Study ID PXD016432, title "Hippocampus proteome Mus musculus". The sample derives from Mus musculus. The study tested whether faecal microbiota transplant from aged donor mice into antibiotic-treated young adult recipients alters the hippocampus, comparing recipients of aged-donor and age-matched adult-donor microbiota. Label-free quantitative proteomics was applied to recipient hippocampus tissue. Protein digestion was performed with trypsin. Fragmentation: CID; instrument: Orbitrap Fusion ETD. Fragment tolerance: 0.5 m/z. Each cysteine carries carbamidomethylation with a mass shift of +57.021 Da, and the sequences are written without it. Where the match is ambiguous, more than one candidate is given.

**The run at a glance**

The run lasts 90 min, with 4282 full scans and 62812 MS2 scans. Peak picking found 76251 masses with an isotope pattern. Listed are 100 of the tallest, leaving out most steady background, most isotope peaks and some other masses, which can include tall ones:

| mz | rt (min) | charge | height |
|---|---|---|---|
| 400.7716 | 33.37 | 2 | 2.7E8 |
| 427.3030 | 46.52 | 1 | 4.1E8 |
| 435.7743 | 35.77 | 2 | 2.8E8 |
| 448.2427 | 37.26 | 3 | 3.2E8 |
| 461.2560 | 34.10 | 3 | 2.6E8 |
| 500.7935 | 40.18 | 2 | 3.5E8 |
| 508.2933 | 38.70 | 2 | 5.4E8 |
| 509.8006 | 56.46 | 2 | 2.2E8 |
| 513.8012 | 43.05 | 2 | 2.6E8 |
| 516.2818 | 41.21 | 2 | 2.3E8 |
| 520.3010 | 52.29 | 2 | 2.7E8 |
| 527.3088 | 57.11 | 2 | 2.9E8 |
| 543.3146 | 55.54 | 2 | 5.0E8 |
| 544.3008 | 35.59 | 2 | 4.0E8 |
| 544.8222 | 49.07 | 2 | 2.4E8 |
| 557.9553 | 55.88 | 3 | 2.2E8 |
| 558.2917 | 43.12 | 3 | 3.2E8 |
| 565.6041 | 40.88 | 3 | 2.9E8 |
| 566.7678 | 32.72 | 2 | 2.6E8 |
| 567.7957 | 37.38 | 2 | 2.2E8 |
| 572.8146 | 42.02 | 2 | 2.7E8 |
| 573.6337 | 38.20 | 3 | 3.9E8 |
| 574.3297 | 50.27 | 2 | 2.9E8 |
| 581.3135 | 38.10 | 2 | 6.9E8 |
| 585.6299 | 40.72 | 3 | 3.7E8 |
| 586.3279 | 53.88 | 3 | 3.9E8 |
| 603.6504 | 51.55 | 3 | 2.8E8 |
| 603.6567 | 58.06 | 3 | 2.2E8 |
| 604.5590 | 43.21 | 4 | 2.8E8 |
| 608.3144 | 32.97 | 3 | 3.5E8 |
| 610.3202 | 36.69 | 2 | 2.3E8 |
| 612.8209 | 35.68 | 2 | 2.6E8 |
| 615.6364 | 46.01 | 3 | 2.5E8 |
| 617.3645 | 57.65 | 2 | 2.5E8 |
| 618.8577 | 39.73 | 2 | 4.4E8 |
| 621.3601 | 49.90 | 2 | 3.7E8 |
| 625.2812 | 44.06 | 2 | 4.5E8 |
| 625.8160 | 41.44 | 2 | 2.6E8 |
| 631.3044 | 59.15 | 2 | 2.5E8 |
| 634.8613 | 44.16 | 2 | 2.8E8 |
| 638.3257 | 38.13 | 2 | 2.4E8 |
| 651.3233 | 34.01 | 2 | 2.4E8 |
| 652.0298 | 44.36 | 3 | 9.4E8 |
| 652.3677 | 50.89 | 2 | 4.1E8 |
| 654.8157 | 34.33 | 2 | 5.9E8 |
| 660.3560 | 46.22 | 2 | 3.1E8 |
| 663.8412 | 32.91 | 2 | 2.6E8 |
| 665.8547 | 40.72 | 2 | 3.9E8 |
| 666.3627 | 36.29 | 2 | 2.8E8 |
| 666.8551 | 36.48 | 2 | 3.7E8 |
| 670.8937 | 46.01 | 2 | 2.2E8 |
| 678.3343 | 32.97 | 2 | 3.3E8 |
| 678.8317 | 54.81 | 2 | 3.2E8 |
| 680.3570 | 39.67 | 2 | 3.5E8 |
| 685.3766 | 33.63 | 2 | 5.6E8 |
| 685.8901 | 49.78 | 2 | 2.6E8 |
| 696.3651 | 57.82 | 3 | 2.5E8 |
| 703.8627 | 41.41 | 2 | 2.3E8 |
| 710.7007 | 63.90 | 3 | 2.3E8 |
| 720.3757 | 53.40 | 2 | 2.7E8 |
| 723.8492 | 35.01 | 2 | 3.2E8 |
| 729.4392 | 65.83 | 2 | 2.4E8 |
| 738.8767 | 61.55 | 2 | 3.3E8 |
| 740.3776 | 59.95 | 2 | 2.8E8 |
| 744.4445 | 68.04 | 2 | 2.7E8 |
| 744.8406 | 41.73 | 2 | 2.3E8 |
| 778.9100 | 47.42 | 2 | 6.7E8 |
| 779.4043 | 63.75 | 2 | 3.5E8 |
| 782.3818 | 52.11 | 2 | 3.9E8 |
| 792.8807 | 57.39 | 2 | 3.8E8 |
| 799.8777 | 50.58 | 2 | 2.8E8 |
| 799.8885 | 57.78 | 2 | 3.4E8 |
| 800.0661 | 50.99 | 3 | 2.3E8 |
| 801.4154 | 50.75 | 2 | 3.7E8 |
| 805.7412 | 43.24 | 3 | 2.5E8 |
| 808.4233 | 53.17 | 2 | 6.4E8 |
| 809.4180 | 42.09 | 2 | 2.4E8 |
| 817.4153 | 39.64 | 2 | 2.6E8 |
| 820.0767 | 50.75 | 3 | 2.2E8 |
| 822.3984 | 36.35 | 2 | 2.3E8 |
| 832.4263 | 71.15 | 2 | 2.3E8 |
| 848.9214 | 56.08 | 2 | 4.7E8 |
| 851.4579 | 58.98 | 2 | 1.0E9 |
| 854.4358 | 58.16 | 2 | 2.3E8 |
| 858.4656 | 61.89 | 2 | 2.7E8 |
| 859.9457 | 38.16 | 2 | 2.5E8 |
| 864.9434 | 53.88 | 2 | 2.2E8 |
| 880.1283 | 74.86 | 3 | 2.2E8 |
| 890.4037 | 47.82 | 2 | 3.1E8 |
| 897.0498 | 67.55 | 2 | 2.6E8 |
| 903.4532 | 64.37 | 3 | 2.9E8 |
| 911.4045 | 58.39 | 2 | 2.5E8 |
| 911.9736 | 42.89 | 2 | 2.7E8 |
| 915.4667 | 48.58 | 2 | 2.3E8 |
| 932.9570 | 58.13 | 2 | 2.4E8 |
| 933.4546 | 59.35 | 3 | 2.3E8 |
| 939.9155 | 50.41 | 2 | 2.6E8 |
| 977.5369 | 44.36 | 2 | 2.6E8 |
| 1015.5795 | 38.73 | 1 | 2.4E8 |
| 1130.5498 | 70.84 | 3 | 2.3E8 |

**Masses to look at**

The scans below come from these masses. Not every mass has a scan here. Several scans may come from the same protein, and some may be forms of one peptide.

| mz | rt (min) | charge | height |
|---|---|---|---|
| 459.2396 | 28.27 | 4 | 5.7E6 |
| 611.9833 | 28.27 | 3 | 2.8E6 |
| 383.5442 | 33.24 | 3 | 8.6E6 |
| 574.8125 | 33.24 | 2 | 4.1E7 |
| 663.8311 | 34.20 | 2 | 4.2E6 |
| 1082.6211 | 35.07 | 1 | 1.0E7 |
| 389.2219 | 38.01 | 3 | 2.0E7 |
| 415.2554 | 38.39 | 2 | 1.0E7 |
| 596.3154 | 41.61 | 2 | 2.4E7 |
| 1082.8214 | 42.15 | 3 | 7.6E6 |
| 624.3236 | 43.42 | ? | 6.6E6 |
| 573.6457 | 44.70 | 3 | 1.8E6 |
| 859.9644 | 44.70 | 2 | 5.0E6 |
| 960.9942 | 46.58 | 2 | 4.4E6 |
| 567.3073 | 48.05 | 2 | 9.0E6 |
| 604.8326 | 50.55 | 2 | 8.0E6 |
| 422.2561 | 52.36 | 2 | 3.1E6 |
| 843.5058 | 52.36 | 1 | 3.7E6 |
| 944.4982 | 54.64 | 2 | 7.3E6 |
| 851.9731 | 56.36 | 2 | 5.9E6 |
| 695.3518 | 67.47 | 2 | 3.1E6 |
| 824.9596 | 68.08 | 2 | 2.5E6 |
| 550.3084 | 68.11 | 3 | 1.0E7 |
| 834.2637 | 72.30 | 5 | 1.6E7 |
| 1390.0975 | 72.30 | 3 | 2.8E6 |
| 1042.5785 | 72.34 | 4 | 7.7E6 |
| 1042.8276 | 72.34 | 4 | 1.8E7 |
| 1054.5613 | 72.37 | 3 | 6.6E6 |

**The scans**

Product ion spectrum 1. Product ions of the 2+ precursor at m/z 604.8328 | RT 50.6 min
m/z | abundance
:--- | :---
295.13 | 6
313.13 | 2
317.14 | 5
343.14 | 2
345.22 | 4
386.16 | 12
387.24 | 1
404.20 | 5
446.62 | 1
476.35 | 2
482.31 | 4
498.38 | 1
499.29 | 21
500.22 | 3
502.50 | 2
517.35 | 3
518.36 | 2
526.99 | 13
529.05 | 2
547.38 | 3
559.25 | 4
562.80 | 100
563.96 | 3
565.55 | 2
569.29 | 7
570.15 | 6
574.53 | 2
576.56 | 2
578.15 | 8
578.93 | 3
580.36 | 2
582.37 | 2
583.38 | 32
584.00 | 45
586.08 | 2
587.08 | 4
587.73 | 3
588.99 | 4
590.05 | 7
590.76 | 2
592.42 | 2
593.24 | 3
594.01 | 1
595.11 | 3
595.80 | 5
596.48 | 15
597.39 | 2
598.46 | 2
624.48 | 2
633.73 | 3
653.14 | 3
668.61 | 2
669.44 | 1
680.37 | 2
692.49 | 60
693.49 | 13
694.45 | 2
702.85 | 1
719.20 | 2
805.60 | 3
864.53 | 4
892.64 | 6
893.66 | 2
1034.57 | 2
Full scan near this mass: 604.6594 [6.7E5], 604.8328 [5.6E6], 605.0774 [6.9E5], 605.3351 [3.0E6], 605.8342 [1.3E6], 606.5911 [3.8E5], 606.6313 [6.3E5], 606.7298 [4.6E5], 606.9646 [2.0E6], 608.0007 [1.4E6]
Fragment matches: y3 345.22; y4 482.31; y6 692.49; y7 805.60; y8 892.64; y9++ 526.99; b2 317.14; b3 404.20; b4 517.35; b7 864.53; b3-H2O 386.16; b4-H2O 499.29; b3-H2O M+1 387.24; y6 M+1 693.49; y8 M+1 893.66
Proposed peptide: (+43.01)-LCSIPIHGIR
Probability: 0.85
Competing matches: something unlisted (confidence 0.15)
Protein: Inositol monophosphatase 1 (Impa1, O55023)

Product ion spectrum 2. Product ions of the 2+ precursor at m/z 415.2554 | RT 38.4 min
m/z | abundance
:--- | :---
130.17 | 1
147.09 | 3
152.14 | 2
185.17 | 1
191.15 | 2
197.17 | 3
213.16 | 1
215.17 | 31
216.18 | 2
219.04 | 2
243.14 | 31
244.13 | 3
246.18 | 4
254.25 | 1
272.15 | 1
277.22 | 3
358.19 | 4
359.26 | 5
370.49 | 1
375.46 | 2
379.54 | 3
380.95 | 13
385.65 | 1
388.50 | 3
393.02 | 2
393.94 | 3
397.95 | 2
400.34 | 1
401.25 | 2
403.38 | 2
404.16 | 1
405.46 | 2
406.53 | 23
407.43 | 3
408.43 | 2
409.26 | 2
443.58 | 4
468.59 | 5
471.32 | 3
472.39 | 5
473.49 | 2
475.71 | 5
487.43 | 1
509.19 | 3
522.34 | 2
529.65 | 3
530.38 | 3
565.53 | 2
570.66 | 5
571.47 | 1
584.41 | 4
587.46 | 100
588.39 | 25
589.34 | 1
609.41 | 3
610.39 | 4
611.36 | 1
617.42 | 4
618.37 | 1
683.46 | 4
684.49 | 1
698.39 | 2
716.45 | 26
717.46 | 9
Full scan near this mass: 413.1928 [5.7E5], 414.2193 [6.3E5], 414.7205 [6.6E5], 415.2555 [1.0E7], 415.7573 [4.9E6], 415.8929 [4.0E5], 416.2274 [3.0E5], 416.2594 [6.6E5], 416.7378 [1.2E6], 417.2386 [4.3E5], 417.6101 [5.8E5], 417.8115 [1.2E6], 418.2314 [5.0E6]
Fragment matches: y1 147.09; y2 246.18; y3 359.26; y4 472.39; y5 587.46; y6 716.45; b2 243.14; b3 358.19; b4 471.32; b5 584.41; b6 683.46; a2 215.17; precursor-H2O++ 406.53; y4 M+1 473.49; y5 M+1 588.39; b6 M+1 684.49; y6 M+1 717.46
Proposed peptide: LEDLIVK
Probability: 0.99
Protein: Acetyl-CoA acetyltransferase, mitochondrial (Acat1, Q8QZT1)

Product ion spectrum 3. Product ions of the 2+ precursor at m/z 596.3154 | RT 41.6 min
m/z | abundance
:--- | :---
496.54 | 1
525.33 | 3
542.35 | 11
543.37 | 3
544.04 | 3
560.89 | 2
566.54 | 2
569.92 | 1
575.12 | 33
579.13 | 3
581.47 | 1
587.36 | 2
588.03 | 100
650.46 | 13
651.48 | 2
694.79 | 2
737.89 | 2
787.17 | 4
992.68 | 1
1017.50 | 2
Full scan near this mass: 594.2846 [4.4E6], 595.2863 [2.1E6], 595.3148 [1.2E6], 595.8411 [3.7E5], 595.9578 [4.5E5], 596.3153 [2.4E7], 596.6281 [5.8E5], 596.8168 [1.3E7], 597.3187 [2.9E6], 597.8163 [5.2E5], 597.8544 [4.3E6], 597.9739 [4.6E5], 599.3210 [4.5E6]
Fragment matches: y6 650.46; b4 542.35; b9 1017.50; b4-NH3 525.33; precursor-H2O++ 587.36; b4 M+1 543.37; y6 M+1 651.48
Proposed peptide: (+43.01)-RLNDFASAVR
Probability: 0.35
Competing matches: something unlisted (confidence 0.65)
Protein: Cytochrome c oxidase subunit 5A, mitochondrial (Cox5a, P12787), if the peptide is right

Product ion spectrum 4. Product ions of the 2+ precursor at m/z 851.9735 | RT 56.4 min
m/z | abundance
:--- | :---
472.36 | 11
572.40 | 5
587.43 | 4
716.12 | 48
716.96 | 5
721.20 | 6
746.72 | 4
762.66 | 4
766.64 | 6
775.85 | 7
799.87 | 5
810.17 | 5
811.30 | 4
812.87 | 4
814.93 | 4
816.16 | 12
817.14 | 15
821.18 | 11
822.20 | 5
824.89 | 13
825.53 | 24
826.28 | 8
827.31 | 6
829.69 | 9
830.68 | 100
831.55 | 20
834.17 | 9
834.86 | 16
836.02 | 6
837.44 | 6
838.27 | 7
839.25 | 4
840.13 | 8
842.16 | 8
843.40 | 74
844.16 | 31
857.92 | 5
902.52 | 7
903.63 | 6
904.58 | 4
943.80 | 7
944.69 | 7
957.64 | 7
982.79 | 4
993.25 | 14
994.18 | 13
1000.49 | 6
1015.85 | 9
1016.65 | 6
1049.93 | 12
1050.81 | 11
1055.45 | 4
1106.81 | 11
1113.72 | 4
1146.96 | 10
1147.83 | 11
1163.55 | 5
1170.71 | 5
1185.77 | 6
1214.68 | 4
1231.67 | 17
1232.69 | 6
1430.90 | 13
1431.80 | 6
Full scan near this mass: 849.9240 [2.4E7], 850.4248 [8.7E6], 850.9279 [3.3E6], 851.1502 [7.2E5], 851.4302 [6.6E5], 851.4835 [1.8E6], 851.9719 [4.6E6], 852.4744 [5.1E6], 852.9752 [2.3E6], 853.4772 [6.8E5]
Relative to scan 2, the neutral mass is about 873.44 Da heavier. The peaks in common include that scan's y4 and y5. Moved by the same mass: scan 2's b3 to 1231.67 (b12 here).
Fragment matches: y4 472.36; y5 587.43; y7 829.69; y8 957.64; y10 1113.72; y11 1170.71; y13 1430.90; y13++ 716.12; y14++ 766.64; b12 1231.67; b6-H2O 572.40; b12-NH3 1214.68; precursor-H2O++ 843.40; b12 M+1 1232.69; y13 M+1 1431.80
Proposed peptide: (+43.01)-GATPYGGVKLEDLIVK
Probability: 0.85
Competing matches: something unlisted (confidence 0.15)
Protein: Acetyl-CoA acetyltransferase, mitochondrial (Acat1, Q8QZT1)

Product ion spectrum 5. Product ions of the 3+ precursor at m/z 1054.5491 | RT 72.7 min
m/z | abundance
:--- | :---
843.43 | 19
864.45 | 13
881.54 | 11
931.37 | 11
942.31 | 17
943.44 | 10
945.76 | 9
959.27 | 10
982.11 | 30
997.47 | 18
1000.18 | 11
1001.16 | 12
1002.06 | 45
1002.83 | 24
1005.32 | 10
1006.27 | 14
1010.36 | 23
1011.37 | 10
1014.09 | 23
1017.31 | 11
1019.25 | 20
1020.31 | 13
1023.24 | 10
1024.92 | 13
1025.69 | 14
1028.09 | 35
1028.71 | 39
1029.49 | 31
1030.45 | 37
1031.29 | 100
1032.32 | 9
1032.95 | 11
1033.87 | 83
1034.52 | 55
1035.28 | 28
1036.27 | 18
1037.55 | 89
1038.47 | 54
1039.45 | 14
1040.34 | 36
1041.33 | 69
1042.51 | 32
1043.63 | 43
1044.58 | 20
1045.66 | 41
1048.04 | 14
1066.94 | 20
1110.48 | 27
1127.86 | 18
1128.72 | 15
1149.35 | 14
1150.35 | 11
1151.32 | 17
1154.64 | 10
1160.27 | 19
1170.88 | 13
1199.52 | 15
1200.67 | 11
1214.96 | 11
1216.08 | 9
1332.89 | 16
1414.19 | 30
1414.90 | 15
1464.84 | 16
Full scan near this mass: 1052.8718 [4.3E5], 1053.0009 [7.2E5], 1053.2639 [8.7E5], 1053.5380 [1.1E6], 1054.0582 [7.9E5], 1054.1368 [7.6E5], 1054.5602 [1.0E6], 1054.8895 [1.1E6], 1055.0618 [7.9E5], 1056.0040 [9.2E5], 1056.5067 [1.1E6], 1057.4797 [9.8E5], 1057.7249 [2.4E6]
Fragment matches: y7 843.43; y8 942.31; y11 1199.52; b8 864.45; b18++ 982.11; b22++ 1160.27; b25++ 1332.89; b26++ 1414.19; b27++ 1464.84; y8 M+1 943.44; y11 M+1 1200.67
Proposed peptide: KVPEPEAIPPN(+0.98)ILSYLVTGISVNCAYTSK
Probability: 0.65
Competing matches: something unlisted (confidence 0.35)
Protein: Plasma membrane calcium-transporting ATPase 1 (Atp2b1, G5E829), if the peptide is right

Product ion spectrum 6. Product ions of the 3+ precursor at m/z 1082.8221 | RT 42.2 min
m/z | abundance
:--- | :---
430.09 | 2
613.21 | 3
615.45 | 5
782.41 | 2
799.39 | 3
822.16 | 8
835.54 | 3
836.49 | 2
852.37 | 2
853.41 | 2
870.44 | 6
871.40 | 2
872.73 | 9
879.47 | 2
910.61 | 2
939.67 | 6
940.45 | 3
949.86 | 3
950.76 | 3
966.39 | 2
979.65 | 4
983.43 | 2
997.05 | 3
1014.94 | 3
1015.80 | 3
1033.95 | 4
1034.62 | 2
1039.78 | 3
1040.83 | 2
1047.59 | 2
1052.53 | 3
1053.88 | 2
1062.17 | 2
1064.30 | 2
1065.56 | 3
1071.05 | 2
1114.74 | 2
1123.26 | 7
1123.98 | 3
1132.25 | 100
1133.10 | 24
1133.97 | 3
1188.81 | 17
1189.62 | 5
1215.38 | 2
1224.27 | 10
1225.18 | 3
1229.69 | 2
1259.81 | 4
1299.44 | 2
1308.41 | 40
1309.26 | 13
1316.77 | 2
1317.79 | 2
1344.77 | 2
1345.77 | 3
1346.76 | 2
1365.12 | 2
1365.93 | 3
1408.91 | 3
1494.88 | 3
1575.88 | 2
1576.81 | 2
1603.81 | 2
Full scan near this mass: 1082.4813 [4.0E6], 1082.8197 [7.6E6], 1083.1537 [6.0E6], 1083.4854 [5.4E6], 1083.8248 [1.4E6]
Fragment matches: y10 1344.77; y16++ 979.65; y17++ 1014.94; y19++ 1132.25; y20++ 1188.81; y21++ 1224.27; y22++ 1259.81; y23++ 1308.41; y23+++ 872.73; y24++ 1365.12; y25++ 1408.91; y27++ 1494.88; b8-H2O 782.41; b9-H2O 853.41; b10-H2O 966.39
Proposed peptide: (+43.01)-SQGDSNPAAIPHAAEDIQGDDRWMSQHNR
Probability: 0.80
Competing matches: something unlisted (confidence 0.20)
Protein: Platelet-activating factor acetylhydrolase IB subunit alpha2 (Pafah1b2, Q61206), if the peptide is right

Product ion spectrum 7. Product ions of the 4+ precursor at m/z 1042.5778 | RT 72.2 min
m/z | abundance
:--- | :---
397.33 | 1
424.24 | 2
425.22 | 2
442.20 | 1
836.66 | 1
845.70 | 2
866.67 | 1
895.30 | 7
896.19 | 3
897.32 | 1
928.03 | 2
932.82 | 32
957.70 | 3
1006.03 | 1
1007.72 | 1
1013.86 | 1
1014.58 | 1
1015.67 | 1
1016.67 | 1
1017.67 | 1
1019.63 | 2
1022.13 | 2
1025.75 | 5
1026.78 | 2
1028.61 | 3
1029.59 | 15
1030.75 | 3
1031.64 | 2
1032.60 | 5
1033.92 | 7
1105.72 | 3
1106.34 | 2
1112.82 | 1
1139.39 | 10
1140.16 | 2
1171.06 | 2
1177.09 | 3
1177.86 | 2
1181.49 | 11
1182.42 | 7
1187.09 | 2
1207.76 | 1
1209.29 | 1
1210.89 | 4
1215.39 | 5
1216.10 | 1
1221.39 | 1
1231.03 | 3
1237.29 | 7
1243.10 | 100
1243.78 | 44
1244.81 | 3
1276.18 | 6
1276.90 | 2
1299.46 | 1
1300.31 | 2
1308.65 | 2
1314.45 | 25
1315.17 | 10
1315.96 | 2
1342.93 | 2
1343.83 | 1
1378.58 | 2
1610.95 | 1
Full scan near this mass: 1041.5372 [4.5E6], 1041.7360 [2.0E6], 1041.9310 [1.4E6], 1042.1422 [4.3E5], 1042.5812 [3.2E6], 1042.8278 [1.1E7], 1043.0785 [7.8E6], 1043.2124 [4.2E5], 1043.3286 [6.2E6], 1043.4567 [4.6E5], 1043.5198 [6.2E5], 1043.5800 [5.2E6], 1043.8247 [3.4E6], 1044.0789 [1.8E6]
Fragment matches: y19++ 1025.75; y22++ 1181.49; y23++ 1231.03; y26++ 1378.58; y33+++ 1139.39; y36+++ 1243.10; y38+++ 1314.45; b4-H2O 424.24
Proposed peptide: QVDVPTLTGAFGILASHVPTLQVLRPGLVVVHTEDGTTTK
Probability: 0.90
Protein: ATP synthase F(1) complex subunit delta, mitochondrial (Atp5f1d, Q9D3D9)

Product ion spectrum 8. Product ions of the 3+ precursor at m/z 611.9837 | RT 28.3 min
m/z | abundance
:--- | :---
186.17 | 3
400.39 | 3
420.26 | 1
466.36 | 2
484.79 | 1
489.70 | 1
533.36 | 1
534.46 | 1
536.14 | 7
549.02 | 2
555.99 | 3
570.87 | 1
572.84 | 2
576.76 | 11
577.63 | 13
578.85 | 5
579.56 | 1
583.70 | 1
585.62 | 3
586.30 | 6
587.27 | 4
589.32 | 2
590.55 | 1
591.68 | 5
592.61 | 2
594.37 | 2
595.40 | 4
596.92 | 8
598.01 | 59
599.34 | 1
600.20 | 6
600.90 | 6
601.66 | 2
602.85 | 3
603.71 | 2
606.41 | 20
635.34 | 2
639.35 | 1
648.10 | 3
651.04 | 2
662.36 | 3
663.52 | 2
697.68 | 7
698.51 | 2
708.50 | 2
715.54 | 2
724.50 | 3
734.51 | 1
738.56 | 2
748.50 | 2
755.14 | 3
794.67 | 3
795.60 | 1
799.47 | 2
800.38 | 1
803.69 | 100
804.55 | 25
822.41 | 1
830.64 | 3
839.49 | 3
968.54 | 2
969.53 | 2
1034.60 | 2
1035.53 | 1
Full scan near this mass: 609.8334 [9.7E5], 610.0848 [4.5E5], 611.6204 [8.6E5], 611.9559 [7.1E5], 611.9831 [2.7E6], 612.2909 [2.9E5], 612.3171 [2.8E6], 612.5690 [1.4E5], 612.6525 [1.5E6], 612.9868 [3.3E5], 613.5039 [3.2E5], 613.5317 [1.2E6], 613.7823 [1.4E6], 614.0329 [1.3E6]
Fragment matches: y4 595.40; y5 724.50; y6 839.49; y7 968.54; y8++ 549.02; y9++ 598.01; y10++ 648.10; y11++ 697.68; y12++ 755.14; y13++ 803.69; y13+++ 536.14; b10++ 555.99; b14++ 830.64; precursor-H2O+++ 606.41; y7 M+1 969.53
Proposed peptide: (+43.01)-GKPDVVVKEDEEYKR
Probability: 0.85
Competing matches: something unlisted (confidence 0.15)
Protein: Acetyl-CoA acetyltransferase, mitochondrial (Acat1, Q8QZT1)

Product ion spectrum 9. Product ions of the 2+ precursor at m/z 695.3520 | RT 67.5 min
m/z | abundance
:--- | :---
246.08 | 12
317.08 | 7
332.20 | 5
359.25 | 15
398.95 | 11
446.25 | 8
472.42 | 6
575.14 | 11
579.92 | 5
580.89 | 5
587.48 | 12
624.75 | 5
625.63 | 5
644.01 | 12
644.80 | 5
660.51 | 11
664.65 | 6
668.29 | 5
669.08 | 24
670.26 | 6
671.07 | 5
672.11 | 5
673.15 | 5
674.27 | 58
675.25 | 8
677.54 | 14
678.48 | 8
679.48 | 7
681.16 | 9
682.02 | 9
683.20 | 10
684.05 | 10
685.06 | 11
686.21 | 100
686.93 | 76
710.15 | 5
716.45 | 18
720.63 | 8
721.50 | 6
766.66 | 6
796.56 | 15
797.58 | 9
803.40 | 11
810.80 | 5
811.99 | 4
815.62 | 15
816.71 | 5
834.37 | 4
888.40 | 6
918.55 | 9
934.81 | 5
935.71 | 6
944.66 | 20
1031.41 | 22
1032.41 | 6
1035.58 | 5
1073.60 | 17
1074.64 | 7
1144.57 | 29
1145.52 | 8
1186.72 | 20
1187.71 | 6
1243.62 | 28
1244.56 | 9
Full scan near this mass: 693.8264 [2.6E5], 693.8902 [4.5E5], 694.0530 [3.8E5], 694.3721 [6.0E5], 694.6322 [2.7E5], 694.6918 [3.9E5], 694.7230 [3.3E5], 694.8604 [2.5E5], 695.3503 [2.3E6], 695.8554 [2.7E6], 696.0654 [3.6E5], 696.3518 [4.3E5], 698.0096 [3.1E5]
Fragment matches: y2 246.08; y3 359.25; y4 472.42; y5 587.48; y6 716.45; y7 815.62; y8 944.66; y9 1073.60; y10 1186.72; b2 317.08; b3 446.25; b4 575.14; b5 674.27; b6 803.40; b8 1031.41; b9 1144.57; b10 1243.62; precursor-H2O++ 686.21; b5 M+1 675.25; y7 M+1 816.71; b8 M+1 1032.41; y9 M+1 1074.64; b9 M+1 1145.52; y10 M+1 1187.71; b10 M+1 1244.56
Proposed peptide: (+43.01)-CLEEVEDLIVK
Probability: 0.90
Protein: 4-aminobutyrate aminotransferase, mitochondrial (Abat, P61922)

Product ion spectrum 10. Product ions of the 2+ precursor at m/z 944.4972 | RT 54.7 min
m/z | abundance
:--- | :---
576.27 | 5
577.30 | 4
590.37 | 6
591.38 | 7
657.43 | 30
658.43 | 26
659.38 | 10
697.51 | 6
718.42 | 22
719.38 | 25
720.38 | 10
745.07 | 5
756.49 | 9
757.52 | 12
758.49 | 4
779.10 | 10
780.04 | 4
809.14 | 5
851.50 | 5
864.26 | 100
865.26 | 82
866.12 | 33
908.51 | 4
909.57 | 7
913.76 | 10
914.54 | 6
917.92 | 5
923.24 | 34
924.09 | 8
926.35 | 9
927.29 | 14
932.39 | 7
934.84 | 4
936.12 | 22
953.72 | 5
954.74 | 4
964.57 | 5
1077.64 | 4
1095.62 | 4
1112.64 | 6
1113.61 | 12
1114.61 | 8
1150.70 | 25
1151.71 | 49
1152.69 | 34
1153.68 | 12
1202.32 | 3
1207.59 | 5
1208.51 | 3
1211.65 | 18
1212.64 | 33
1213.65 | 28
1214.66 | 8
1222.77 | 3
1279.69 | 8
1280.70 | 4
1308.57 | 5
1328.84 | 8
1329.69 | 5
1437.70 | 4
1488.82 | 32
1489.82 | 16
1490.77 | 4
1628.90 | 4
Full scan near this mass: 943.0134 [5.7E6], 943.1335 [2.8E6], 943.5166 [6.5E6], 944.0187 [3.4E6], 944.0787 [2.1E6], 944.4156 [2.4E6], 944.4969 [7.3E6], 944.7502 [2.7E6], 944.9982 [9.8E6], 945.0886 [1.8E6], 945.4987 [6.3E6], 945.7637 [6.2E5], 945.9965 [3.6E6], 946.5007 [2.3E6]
Fragment matches: y7 851.50; y8 964.57; y9 1077.64; y13 1488.82; y13++ 745.07; y14++ 809.14; b10 1151.71; b13++ 757.52; b14 1628.90; y6-H2O 719.38; y6-H2O M+1 720.38; b10 M+1 1152.69; y13 M+1 1489.82
Proposed peptide: (+43.01)-DLKPSNLLLNTTCDLK
Probability: 0.85
Competing matches: something unlisted (confidence 0.15)
Protein: Mitogen-activated protein kinase 1 (Mapk1, P63085) (or a close relative)

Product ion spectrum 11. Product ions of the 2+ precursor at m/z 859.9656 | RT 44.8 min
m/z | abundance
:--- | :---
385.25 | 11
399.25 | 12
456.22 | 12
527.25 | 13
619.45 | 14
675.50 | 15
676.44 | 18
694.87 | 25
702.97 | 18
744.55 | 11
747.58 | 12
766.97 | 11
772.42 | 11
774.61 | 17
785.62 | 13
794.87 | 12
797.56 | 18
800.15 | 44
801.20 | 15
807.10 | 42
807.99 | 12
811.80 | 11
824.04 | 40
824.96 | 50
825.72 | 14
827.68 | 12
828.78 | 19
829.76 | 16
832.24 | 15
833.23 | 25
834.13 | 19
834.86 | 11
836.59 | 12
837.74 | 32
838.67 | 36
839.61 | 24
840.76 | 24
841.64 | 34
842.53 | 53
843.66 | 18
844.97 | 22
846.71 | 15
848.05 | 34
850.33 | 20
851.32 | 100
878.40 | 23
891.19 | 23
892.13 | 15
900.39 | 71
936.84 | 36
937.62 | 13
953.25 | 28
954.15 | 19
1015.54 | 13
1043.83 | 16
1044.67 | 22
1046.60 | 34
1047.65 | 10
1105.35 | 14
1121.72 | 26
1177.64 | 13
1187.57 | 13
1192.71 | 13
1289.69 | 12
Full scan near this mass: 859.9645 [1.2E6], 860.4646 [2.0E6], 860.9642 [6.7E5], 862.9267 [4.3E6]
Fragment matches: y5 619.45; y6 747.58; y7 846.71; y10 1121.72; y11 1192.71; y16++ 774.61; b4 385.25; b5 456.22; b6 527.25; precursor-H2O++ 851.32
Proposed peptide: (+43.01)-QAAAAAASTSVKPIFSR
Probability: 0.90
Protein: NADH dehydrogenase [ubiquinone] 1 alpha subcomplex subunit 6 (Ndufa6, Q9CQZ5)

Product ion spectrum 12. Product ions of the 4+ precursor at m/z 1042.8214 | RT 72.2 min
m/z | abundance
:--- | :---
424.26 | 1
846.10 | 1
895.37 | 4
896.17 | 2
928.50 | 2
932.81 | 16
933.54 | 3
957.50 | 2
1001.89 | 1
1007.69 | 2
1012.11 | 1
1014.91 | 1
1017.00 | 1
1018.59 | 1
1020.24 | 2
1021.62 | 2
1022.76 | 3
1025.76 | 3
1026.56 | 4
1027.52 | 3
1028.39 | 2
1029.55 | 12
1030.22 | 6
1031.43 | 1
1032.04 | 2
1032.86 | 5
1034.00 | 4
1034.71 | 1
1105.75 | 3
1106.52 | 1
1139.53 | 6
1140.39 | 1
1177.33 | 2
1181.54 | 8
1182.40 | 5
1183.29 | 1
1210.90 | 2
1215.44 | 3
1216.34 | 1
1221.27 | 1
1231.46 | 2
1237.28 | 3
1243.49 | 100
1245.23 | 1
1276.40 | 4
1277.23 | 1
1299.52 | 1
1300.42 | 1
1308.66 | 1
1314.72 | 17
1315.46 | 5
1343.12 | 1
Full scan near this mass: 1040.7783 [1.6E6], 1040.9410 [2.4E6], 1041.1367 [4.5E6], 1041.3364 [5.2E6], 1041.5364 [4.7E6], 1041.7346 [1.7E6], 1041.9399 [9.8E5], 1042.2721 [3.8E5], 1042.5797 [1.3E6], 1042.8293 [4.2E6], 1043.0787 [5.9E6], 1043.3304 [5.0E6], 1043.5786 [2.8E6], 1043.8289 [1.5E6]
Fragment matches: y22++ 1181.54; y23++ 1231.46; y32+++ 1105.75; y33+++ 1139.53; y36+++ 1243.49; y38+++ 1314.72
Proposed peptide: QVDVPTLTGAFGILASHVPTLQ(+0.98)VLRPGLVVVHTEDGTTTK
Probability: 0.50
Competing matches: Q(+0.98)VDVPTLTGAFGILASHVPTLQVLRPGLVVVHTEDGTTTK (confidence 0.05); something unlisted (confidence 0.45)
Localization is not certain.
Protein: ATP synthase F(1) complex subunit delta, mitochondrial (Atp5f1d, Q9D3D9), if the peptide is right

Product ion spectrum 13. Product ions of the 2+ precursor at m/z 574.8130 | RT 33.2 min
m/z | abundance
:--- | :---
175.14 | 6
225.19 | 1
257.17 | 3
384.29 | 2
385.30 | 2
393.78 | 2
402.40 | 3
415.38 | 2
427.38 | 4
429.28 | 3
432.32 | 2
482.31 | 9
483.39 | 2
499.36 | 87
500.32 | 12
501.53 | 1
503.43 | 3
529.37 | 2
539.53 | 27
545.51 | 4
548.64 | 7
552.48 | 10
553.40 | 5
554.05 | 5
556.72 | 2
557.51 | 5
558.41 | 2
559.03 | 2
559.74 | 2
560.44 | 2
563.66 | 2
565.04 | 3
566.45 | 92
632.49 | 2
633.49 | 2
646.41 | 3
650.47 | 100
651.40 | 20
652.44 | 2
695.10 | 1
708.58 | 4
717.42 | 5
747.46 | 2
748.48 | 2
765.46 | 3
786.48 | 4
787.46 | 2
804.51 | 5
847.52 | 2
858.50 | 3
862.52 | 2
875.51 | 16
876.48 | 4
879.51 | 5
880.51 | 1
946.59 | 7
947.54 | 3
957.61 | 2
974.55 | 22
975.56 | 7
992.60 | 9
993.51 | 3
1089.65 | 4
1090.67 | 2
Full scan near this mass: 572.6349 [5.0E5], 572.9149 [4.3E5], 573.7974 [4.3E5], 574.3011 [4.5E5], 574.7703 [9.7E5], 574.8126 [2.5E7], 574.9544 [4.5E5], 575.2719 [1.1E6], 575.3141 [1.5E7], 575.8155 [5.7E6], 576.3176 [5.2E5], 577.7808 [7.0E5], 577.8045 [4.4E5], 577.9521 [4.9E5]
Fragment matches: y1 175.14; y4 432.32; y5 503.43; y6 650.47; y7 765.46; y8 879.51; y9 992.60; b4 499.36; b5 646.41; b6 717.42; b7 804.51; b8 875.51; b9 974.55; y2-NH3 257.17; y6-NH3 633.49; y7-H2O 747.46; b4-NH3 482.31; b7-H2O 786.48; b8-NH3 858.50; a9 946.59; b4-NH3 M+1 483.39; b4 M+1 500.32; y6 M+1 651.40; b8 M+1 876.48; y8 M+1 880.51; y9 M+1 993.51
Proposed peptide: RLNDFASAVR
Probability: 0.99
Protein: Cytochrome c oxidase subunit 5A, mitochondrial (Cox5a, P12787)

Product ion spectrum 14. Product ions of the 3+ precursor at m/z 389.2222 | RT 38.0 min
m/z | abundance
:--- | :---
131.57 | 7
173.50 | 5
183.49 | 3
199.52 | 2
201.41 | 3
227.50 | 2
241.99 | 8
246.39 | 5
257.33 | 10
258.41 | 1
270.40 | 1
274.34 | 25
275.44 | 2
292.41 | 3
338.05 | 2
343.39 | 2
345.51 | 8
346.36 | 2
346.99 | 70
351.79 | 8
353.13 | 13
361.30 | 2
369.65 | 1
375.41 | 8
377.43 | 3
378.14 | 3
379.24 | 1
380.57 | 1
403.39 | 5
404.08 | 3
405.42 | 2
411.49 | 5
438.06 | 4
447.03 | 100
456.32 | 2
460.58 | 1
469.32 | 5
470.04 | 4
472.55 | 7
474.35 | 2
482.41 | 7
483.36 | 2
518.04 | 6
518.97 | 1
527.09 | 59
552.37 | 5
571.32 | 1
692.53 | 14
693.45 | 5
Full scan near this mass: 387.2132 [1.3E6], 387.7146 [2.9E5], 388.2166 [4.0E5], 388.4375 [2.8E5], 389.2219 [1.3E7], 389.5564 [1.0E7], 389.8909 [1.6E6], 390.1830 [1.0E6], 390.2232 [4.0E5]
Relative to scan 1, the neutral mass is about 43.01 Da lighter. Recurring here: that scan's y3, y4, y6 and y9++. Moved by the same mass: scan 1's b2 to 274.34, b3 to 361.30.
Fragment matches: y3 345.51; y4 482.41; y6 692.53; y6++ 346.99; y7++ 403.39; y8++ 447.03; y9++ 527.09; b2 274.34; b3 361.30; b7++ 411.49; b2-NH3 257.33; y4 M+1 483.36; y6 M+1 693.45
Proposed peptide: LCSIPIHGIR
Probability: 0.99
Protein: Inositol monophosphatase 1 (Impa1, O55023)

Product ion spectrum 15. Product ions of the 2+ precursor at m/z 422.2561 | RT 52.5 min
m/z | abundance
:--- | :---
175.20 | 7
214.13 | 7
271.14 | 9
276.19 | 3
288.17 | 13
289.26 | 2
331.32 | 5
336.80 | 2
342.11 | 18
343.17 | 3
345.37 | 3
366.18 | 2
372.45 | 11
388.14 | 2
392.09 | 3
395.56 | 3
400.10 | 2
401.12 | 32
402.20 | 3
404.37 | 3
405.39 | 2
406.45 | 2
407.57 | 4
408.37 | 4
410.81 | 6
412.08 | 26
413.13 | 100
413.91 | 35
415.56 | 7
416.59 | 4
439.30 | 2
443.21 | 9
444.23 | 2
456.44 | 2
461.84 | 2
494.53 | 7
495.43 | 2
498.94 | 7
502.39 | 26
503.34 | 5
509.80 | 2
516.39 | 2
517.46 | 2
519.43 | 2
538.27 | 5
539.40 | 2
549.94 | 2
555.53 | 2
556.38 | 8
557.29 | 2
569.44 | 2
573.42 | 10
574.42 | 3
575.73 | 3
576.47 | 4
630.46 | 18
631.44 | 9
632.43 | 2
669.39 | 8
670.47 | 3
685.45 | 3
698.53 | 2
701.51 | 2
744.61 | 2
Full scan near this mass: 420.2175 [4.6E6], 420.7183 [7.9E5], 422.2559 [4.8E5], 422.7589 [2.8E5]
Fragment matches: y1 175.20; y2 288.17; y3 401.12; y4 502.39; y5 573.42; y6 630.46; y7++ 372.45; b2 214.13; b3 271.14; b4 342.11; b5 443.21; b7 669.39; b6-H2O 538.27; b6 or y5-NH3 556.38; precursor-H2O++ 413.13; y3 M+1 402.20; b5 M+1 444.23; y4 M+1 503.34; b6-H2O M+1 539.40; y5 M+1 574.42; y6 M+1 631.44; b7 M+1 670.47
Proposed peptide: (+43.01)-GLGATLLR
Probability: 0.90
Protein: Mitochondrial glutamate carrier 1 (Slc25a22, Q9D6M3) (or a close relative)

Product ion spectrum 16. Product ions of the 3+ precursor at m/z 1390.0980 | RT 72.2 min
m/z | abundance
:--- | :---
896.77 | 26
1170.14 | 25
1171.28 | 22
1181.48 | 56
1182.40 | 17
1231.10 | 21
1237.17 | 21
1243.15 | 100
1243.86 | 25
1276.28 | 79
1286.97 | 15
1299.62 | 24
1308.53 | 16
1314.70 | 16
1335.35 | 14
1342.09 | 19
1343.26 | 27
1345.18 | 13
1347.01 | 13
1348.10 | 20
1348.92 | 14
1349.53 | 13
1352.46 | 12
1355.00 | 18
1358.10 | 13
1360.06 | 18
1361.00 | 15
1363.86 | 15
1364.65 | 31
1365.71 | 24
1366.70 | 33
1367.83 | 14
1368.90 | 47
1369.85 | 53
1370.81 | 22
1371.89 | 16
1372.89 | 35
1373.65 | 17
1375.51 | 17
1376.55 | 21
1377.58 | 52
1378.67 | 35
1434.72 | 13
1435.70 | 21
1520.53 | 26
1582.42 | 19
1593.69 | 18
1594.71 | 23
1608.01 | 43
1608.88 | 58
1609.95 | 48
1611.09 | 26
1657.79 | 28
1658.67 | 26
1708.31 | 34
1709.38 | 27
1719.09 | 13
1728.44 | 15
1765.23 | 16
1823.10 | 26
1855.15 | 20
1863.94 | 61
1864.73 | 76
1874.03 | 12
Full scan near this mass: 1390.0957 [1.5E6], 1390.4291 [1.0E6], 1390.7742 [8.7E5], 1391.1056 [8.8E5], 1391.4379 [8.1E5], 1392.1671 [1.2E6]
Relative to scan 7, the neutral mass is about 0.99 Da heavier. Recurring here: that scan's y22++, y23++, y36+++ and y38+++.
Fragment matches: y17 1823.10; y22++ 1181.48; y23++ 1231.10; y25++ 1343.26; y27++ 1435.70; y29++ 1520.53; y32++ 1657.79; y33++ 1708.31; y36++ 1863.94; y36+++ 1243.15; y37+++ 1276.28; y38+++ 1314.70; b25++ 1308.53; b13 or y24++ 1299.62; y34++ or b34-H2O++ 1765.23
Proposed peptide: QVDVPTLTGAFGILASHVPTLQ(+0.98)VLRPGLVVVHTEDGTTTK
Probability: 0.65
Competing matches: something unlisted (confidence 0.35)
Protein: ATP synthase F(1) complex subunit delta, mitochondrial (Atp5f1d, Q9D3D9), if the peptide is right

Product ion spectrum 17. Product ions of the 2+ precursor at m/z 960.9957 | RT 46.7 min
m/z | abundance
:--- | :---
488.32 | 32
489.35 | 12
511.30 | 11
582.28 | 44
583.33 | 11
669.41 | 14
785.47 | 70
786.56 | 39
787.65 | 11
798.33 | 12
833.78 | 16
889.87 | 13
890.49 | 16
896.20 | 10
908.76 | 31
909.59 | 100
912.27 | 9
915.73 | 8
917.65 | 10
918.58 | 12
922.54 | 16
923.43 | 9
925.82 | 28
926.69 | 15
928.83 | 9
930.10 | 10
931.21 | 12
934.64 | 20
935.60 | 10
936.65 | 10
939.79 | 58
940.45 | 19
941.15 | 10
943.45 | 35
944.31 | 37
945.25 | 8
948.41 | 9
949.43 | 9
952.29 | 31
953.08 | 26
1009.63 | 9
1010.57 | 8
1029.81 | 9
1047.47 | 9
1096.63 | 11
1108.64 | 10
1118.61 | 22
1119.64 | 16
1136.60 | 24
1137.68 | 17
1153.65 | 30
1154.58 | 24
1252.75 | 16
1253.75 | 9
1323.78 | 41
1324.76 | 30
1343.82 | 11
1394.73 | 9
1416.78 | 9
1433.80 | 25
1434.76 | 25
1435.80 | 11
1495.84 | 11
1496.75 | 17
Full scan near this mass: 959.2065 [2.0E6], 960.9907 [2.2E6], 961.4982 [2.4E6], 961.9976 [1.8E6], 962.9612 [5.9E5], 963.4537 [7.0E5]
Fragment matches: y4 488.32; y7 785.47; y8 922.54; y9 1009.63; y10 1096.63; y11 1153.65; y12 1252.75; y14 1495.84; b6 669.41; b11 1136.60; b14 1433.80; b11-H2O 1118.61; b14-NH3 1416.78; a11 1108.64; precursor-H2O++ 952.29; y4 M+1 489.35; y7 M+1 786.56; y8 M+1 923.43; b11 M+1 1137.68; y11 M+1 1154.58; y12 M+1 1253.75; b14 M+1 1434.76
Proposed peptide: (+43.01)-VIAVNEVGSSHPSLPSER
Probability: 0.85
Competing matches: something unlisted (confidence 0.15)
Protein: Neurofascin (Nfasc, Q810U3)

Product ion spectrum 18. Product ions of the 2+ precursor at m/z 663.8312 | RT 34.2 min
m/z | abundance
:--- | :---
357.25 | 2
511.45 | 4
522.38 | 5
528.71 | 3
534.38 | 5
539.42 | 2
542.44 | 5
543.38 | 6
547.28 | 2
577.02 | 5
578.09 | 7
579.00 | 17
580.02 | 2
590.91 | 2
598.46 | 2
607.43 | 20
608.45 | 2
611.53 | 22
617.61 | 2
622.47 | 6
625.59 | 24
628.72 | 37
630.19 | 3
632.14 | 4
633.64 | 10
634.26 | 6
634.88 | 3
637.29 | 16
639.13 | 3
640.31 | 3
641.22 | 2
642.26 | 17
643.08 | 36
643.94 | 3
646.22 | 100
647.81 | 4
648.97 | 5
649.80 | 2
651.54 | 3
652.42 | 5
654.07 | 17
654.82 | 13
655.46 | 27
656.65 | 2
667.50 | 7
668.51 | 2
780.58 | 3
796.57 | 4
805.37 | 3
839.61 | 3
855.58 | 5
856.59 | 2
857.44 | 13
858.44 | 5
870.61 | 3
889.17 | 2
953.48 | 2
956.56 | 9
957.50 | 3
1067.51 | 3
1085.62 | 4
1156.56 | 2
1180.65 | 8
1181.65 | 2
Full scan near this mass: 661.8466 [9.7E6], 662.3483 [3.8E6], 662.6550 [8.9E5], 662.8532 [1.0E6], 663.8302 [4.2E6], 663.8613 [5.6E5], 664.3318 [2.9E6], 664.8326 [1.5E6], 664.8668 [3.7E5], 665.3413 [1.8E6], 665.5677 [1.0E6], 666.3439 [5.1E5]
Fragment matches: y4 522.38; y7 855.58; b7 805.37; y9-NH3 1067.51; precursor-H2O++ 654.82; y7 M+1 856.59
Proposed peptide: (+43.01)-QADNPHVALYR
Probability: 0.25
Competing matches: something unlisted (confidence 0.75)
Protein: Hypoxia up-regulated protein 1 (Hyou1, Q9JKR6), if the peptide is right

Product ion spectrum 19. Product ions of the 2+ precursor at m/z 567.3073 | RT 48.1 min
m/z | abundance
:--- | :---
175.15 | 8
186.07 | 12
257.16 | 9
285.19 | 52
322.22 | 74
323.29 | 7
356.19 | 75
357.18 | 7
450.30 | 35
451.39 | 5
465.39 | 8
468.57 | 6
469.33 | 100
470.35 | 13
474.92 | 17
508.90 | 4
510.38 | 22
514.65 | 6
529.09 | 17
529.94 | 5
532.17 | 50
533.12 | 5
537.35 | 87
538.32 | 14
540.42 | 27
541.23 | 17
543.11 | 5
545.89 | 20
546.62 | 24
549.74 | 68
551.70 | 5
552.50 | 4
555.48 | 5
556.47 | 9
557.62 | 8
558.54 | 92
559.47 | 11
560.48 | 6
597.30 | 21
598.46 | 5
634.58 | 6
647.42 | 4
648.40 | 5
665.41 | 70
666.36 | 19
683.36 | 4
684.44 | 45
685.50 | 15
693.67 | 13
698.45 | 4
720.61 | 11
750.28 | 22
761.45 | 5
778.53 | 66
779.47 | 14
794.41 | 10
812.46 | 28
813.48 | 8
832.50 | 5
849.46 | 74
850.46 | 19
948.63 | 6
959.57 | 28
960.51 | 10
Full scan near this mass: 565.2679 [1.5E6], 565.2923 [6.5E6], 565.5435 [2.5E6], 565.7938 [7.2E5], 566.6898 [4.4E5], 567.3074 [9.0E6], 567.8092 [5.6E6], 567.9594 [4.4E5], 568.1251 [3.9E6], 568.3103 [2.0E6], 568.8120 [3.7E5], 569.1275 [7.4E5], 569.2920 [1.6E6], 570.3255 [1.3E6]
Fragment matches: y1 175.15; y2 322.22; y3 450.30; y4 537.35; y5 665.41; y6 778.53; y7 849.46; y8 948.63; y8++ 474.92; y9++ 510.38; b2 186.07; b3 285.19; b4 356.19; b5 469.33; b6 597.30; b7 684.44; b8 812.46; b9 959.57; y5-H2O 647.42; y5-NH3 648.40; y6-NH3 761.45; y7-NH3 832.50; b8-H2O 794.41; a3 257.16; precursor-H2O++ 558.54; b4 M+1 357.18; b5 M+1 470.35; y4 M+1 538.32; b6 M+1 598.46; b7 M+1 685.50; y6 M+1 779.47; b8 M+1 813.48; y7 M+1 850.46; b9 M+1 960.51
Proposed peptide: (+43.01)-AAVAIQSQFR
Probability: 0.90
Protein: Calmodulin regulator protein PCP4 (Pcp4, P63054)

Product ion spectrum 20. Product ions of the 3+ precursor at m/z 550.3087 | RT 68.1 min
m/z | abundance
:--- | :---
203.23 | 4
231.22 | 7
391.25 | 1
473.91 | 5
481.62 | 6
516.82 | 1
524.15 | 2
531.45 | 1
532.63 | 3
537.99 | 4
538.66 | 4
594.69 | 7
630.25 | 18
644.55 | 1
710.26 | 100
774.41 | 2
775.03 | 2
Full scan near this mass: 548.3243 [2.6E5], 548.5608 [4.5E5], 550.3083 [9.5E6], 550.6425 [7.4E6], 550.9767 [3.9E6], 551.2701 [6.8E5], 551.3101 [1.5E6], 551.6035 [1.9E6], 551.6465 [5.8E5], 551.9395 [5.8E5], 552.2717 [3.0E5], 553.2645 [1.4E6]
Fragment matches: y4 531.45; y5 644.55; y8++ 481.62; y9++ 537.99; y10++ 594.69; y11++ 630.25; y12++ 710.26; y12+++ 473.91; b2 231.22; b3 391.25; a2 203.23
Proposed peptide: TECALLGFLLDLKR
Probability: 0.99
Protein: Plasma membrane calcium-transporting ATPase 1 (Atp2b1, G5E829)

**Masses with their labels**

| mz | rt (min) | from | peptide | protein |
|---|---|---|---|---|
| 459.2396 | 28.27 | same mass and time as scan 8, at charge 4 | (+43.01)-GKPDVVVKEDEEYKR | Acat1 |
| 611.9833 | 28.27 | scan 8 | (+43.01)-GKPDVVVKEDEEYKR | Acat1 |
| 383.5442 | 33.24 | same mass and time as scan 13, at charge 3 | RLNDFASAVR | Cox5a |
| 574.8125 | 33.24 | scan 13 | RLNDFASAVR | Cox5a |
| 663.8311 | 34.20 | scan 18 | (+43.01)-QADNPHVALYR (only a guess) | Hyou1, if the peptide is right |
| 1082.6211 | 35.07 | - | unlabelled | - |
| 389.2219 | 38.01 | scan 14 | LCSIPIHGIR | Impa1 |
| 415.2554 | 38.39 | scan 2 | LEDLIVK | Acat1 |
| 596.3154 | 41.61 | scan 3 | (+43.01)-RLNDFASAVR (only a guess) | Cox5a, if the peptide is right |
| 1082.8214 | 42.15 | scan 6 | (+43.01)-SQGDSNPAAIPHAAEDIQGDDRWMSQHNR (uncertain) | Pafah1b2, if the peptide is right |
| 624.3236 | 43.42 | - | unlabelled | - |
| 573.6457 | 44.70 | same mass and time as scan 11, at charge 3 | (+43.01)-QAAAAAASTSVKPIFSR | Ndufa6 |
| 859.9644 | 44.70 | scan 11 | (+43.01)-QAAAAAASTSVKPIFSR | Ndufa6 |
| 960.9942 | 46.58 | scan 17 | (+43.01)-VIAVNEVGSSHPSLPSER | Nfasc |
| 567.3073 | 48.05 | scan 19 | (+43.01)-AAVAIQSQFR | Pcp4 |
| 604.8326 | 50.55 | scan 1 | (+43.01)-LCSIPIHGIR | Impa1 |
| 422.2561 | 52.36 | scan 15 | (+43.01)-GLGATLLR | Slc25a22 (or a close relative) |
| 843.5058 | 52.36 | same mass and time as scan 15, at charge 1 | (+43.01)-GLGATLLR | Slc25a22 (or a close relative) |
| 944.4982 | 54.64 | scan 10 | (+43.01)-DLKPSNLLLNTTCDLK | Mapk1 (or a close relative) |
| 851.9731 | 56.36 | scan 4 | (+43.01)-GATPYGGVKLEDLIVK | Acat1 |
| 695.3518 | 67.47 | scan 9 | (+43.01)-CLEEVEDLIVK | Abat |
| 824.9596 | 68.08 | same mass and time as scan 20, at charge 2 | TECALLGFLLDLKR | Atp2b1 |
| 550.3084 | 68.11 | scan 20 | TECALLGFLLDLKR | Atp2b1 |
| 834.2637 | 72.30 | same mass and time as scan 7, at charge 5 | QVDVPTLTGAFGILASHVPTLQVLRPGLVVVHTEDGTTTK | Atp5f1d |
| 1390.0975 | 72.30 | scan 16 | QVDVPTLTGAFGILASHVPTLQ(+0.98)VLRPGLVVVHTEDGTTTK (uncertain) | Atp5f1d, if the peptide is right |
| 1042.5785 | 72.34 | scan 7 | QVDVPTLTGAFGILASHVPTLQVLRPGLVVVHTEDGTTTK | Atp5f1d |
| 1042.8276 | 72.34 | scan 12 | QVDVPTLTGAFGILASHVPTLQ(+0.98)VLRPGLVVVHTEDGTTTK (only a guess) | Atp5f1d, if the peptide is right |
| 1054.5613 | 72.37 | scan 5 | KVPEPEAIPPN(+0.98)ILSYLVTGISVNCAYTSK (uncertain) | Atp2b1, if the peptide is right |

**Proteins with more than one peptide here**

- Scans 2, 4 and 8: 3 peptides of Acetyl-CoA acetyltransferase, mitochondrial (Acat1, Q8QZT1). These scans cover residues 163-178 and 241-255 of its 424 residues.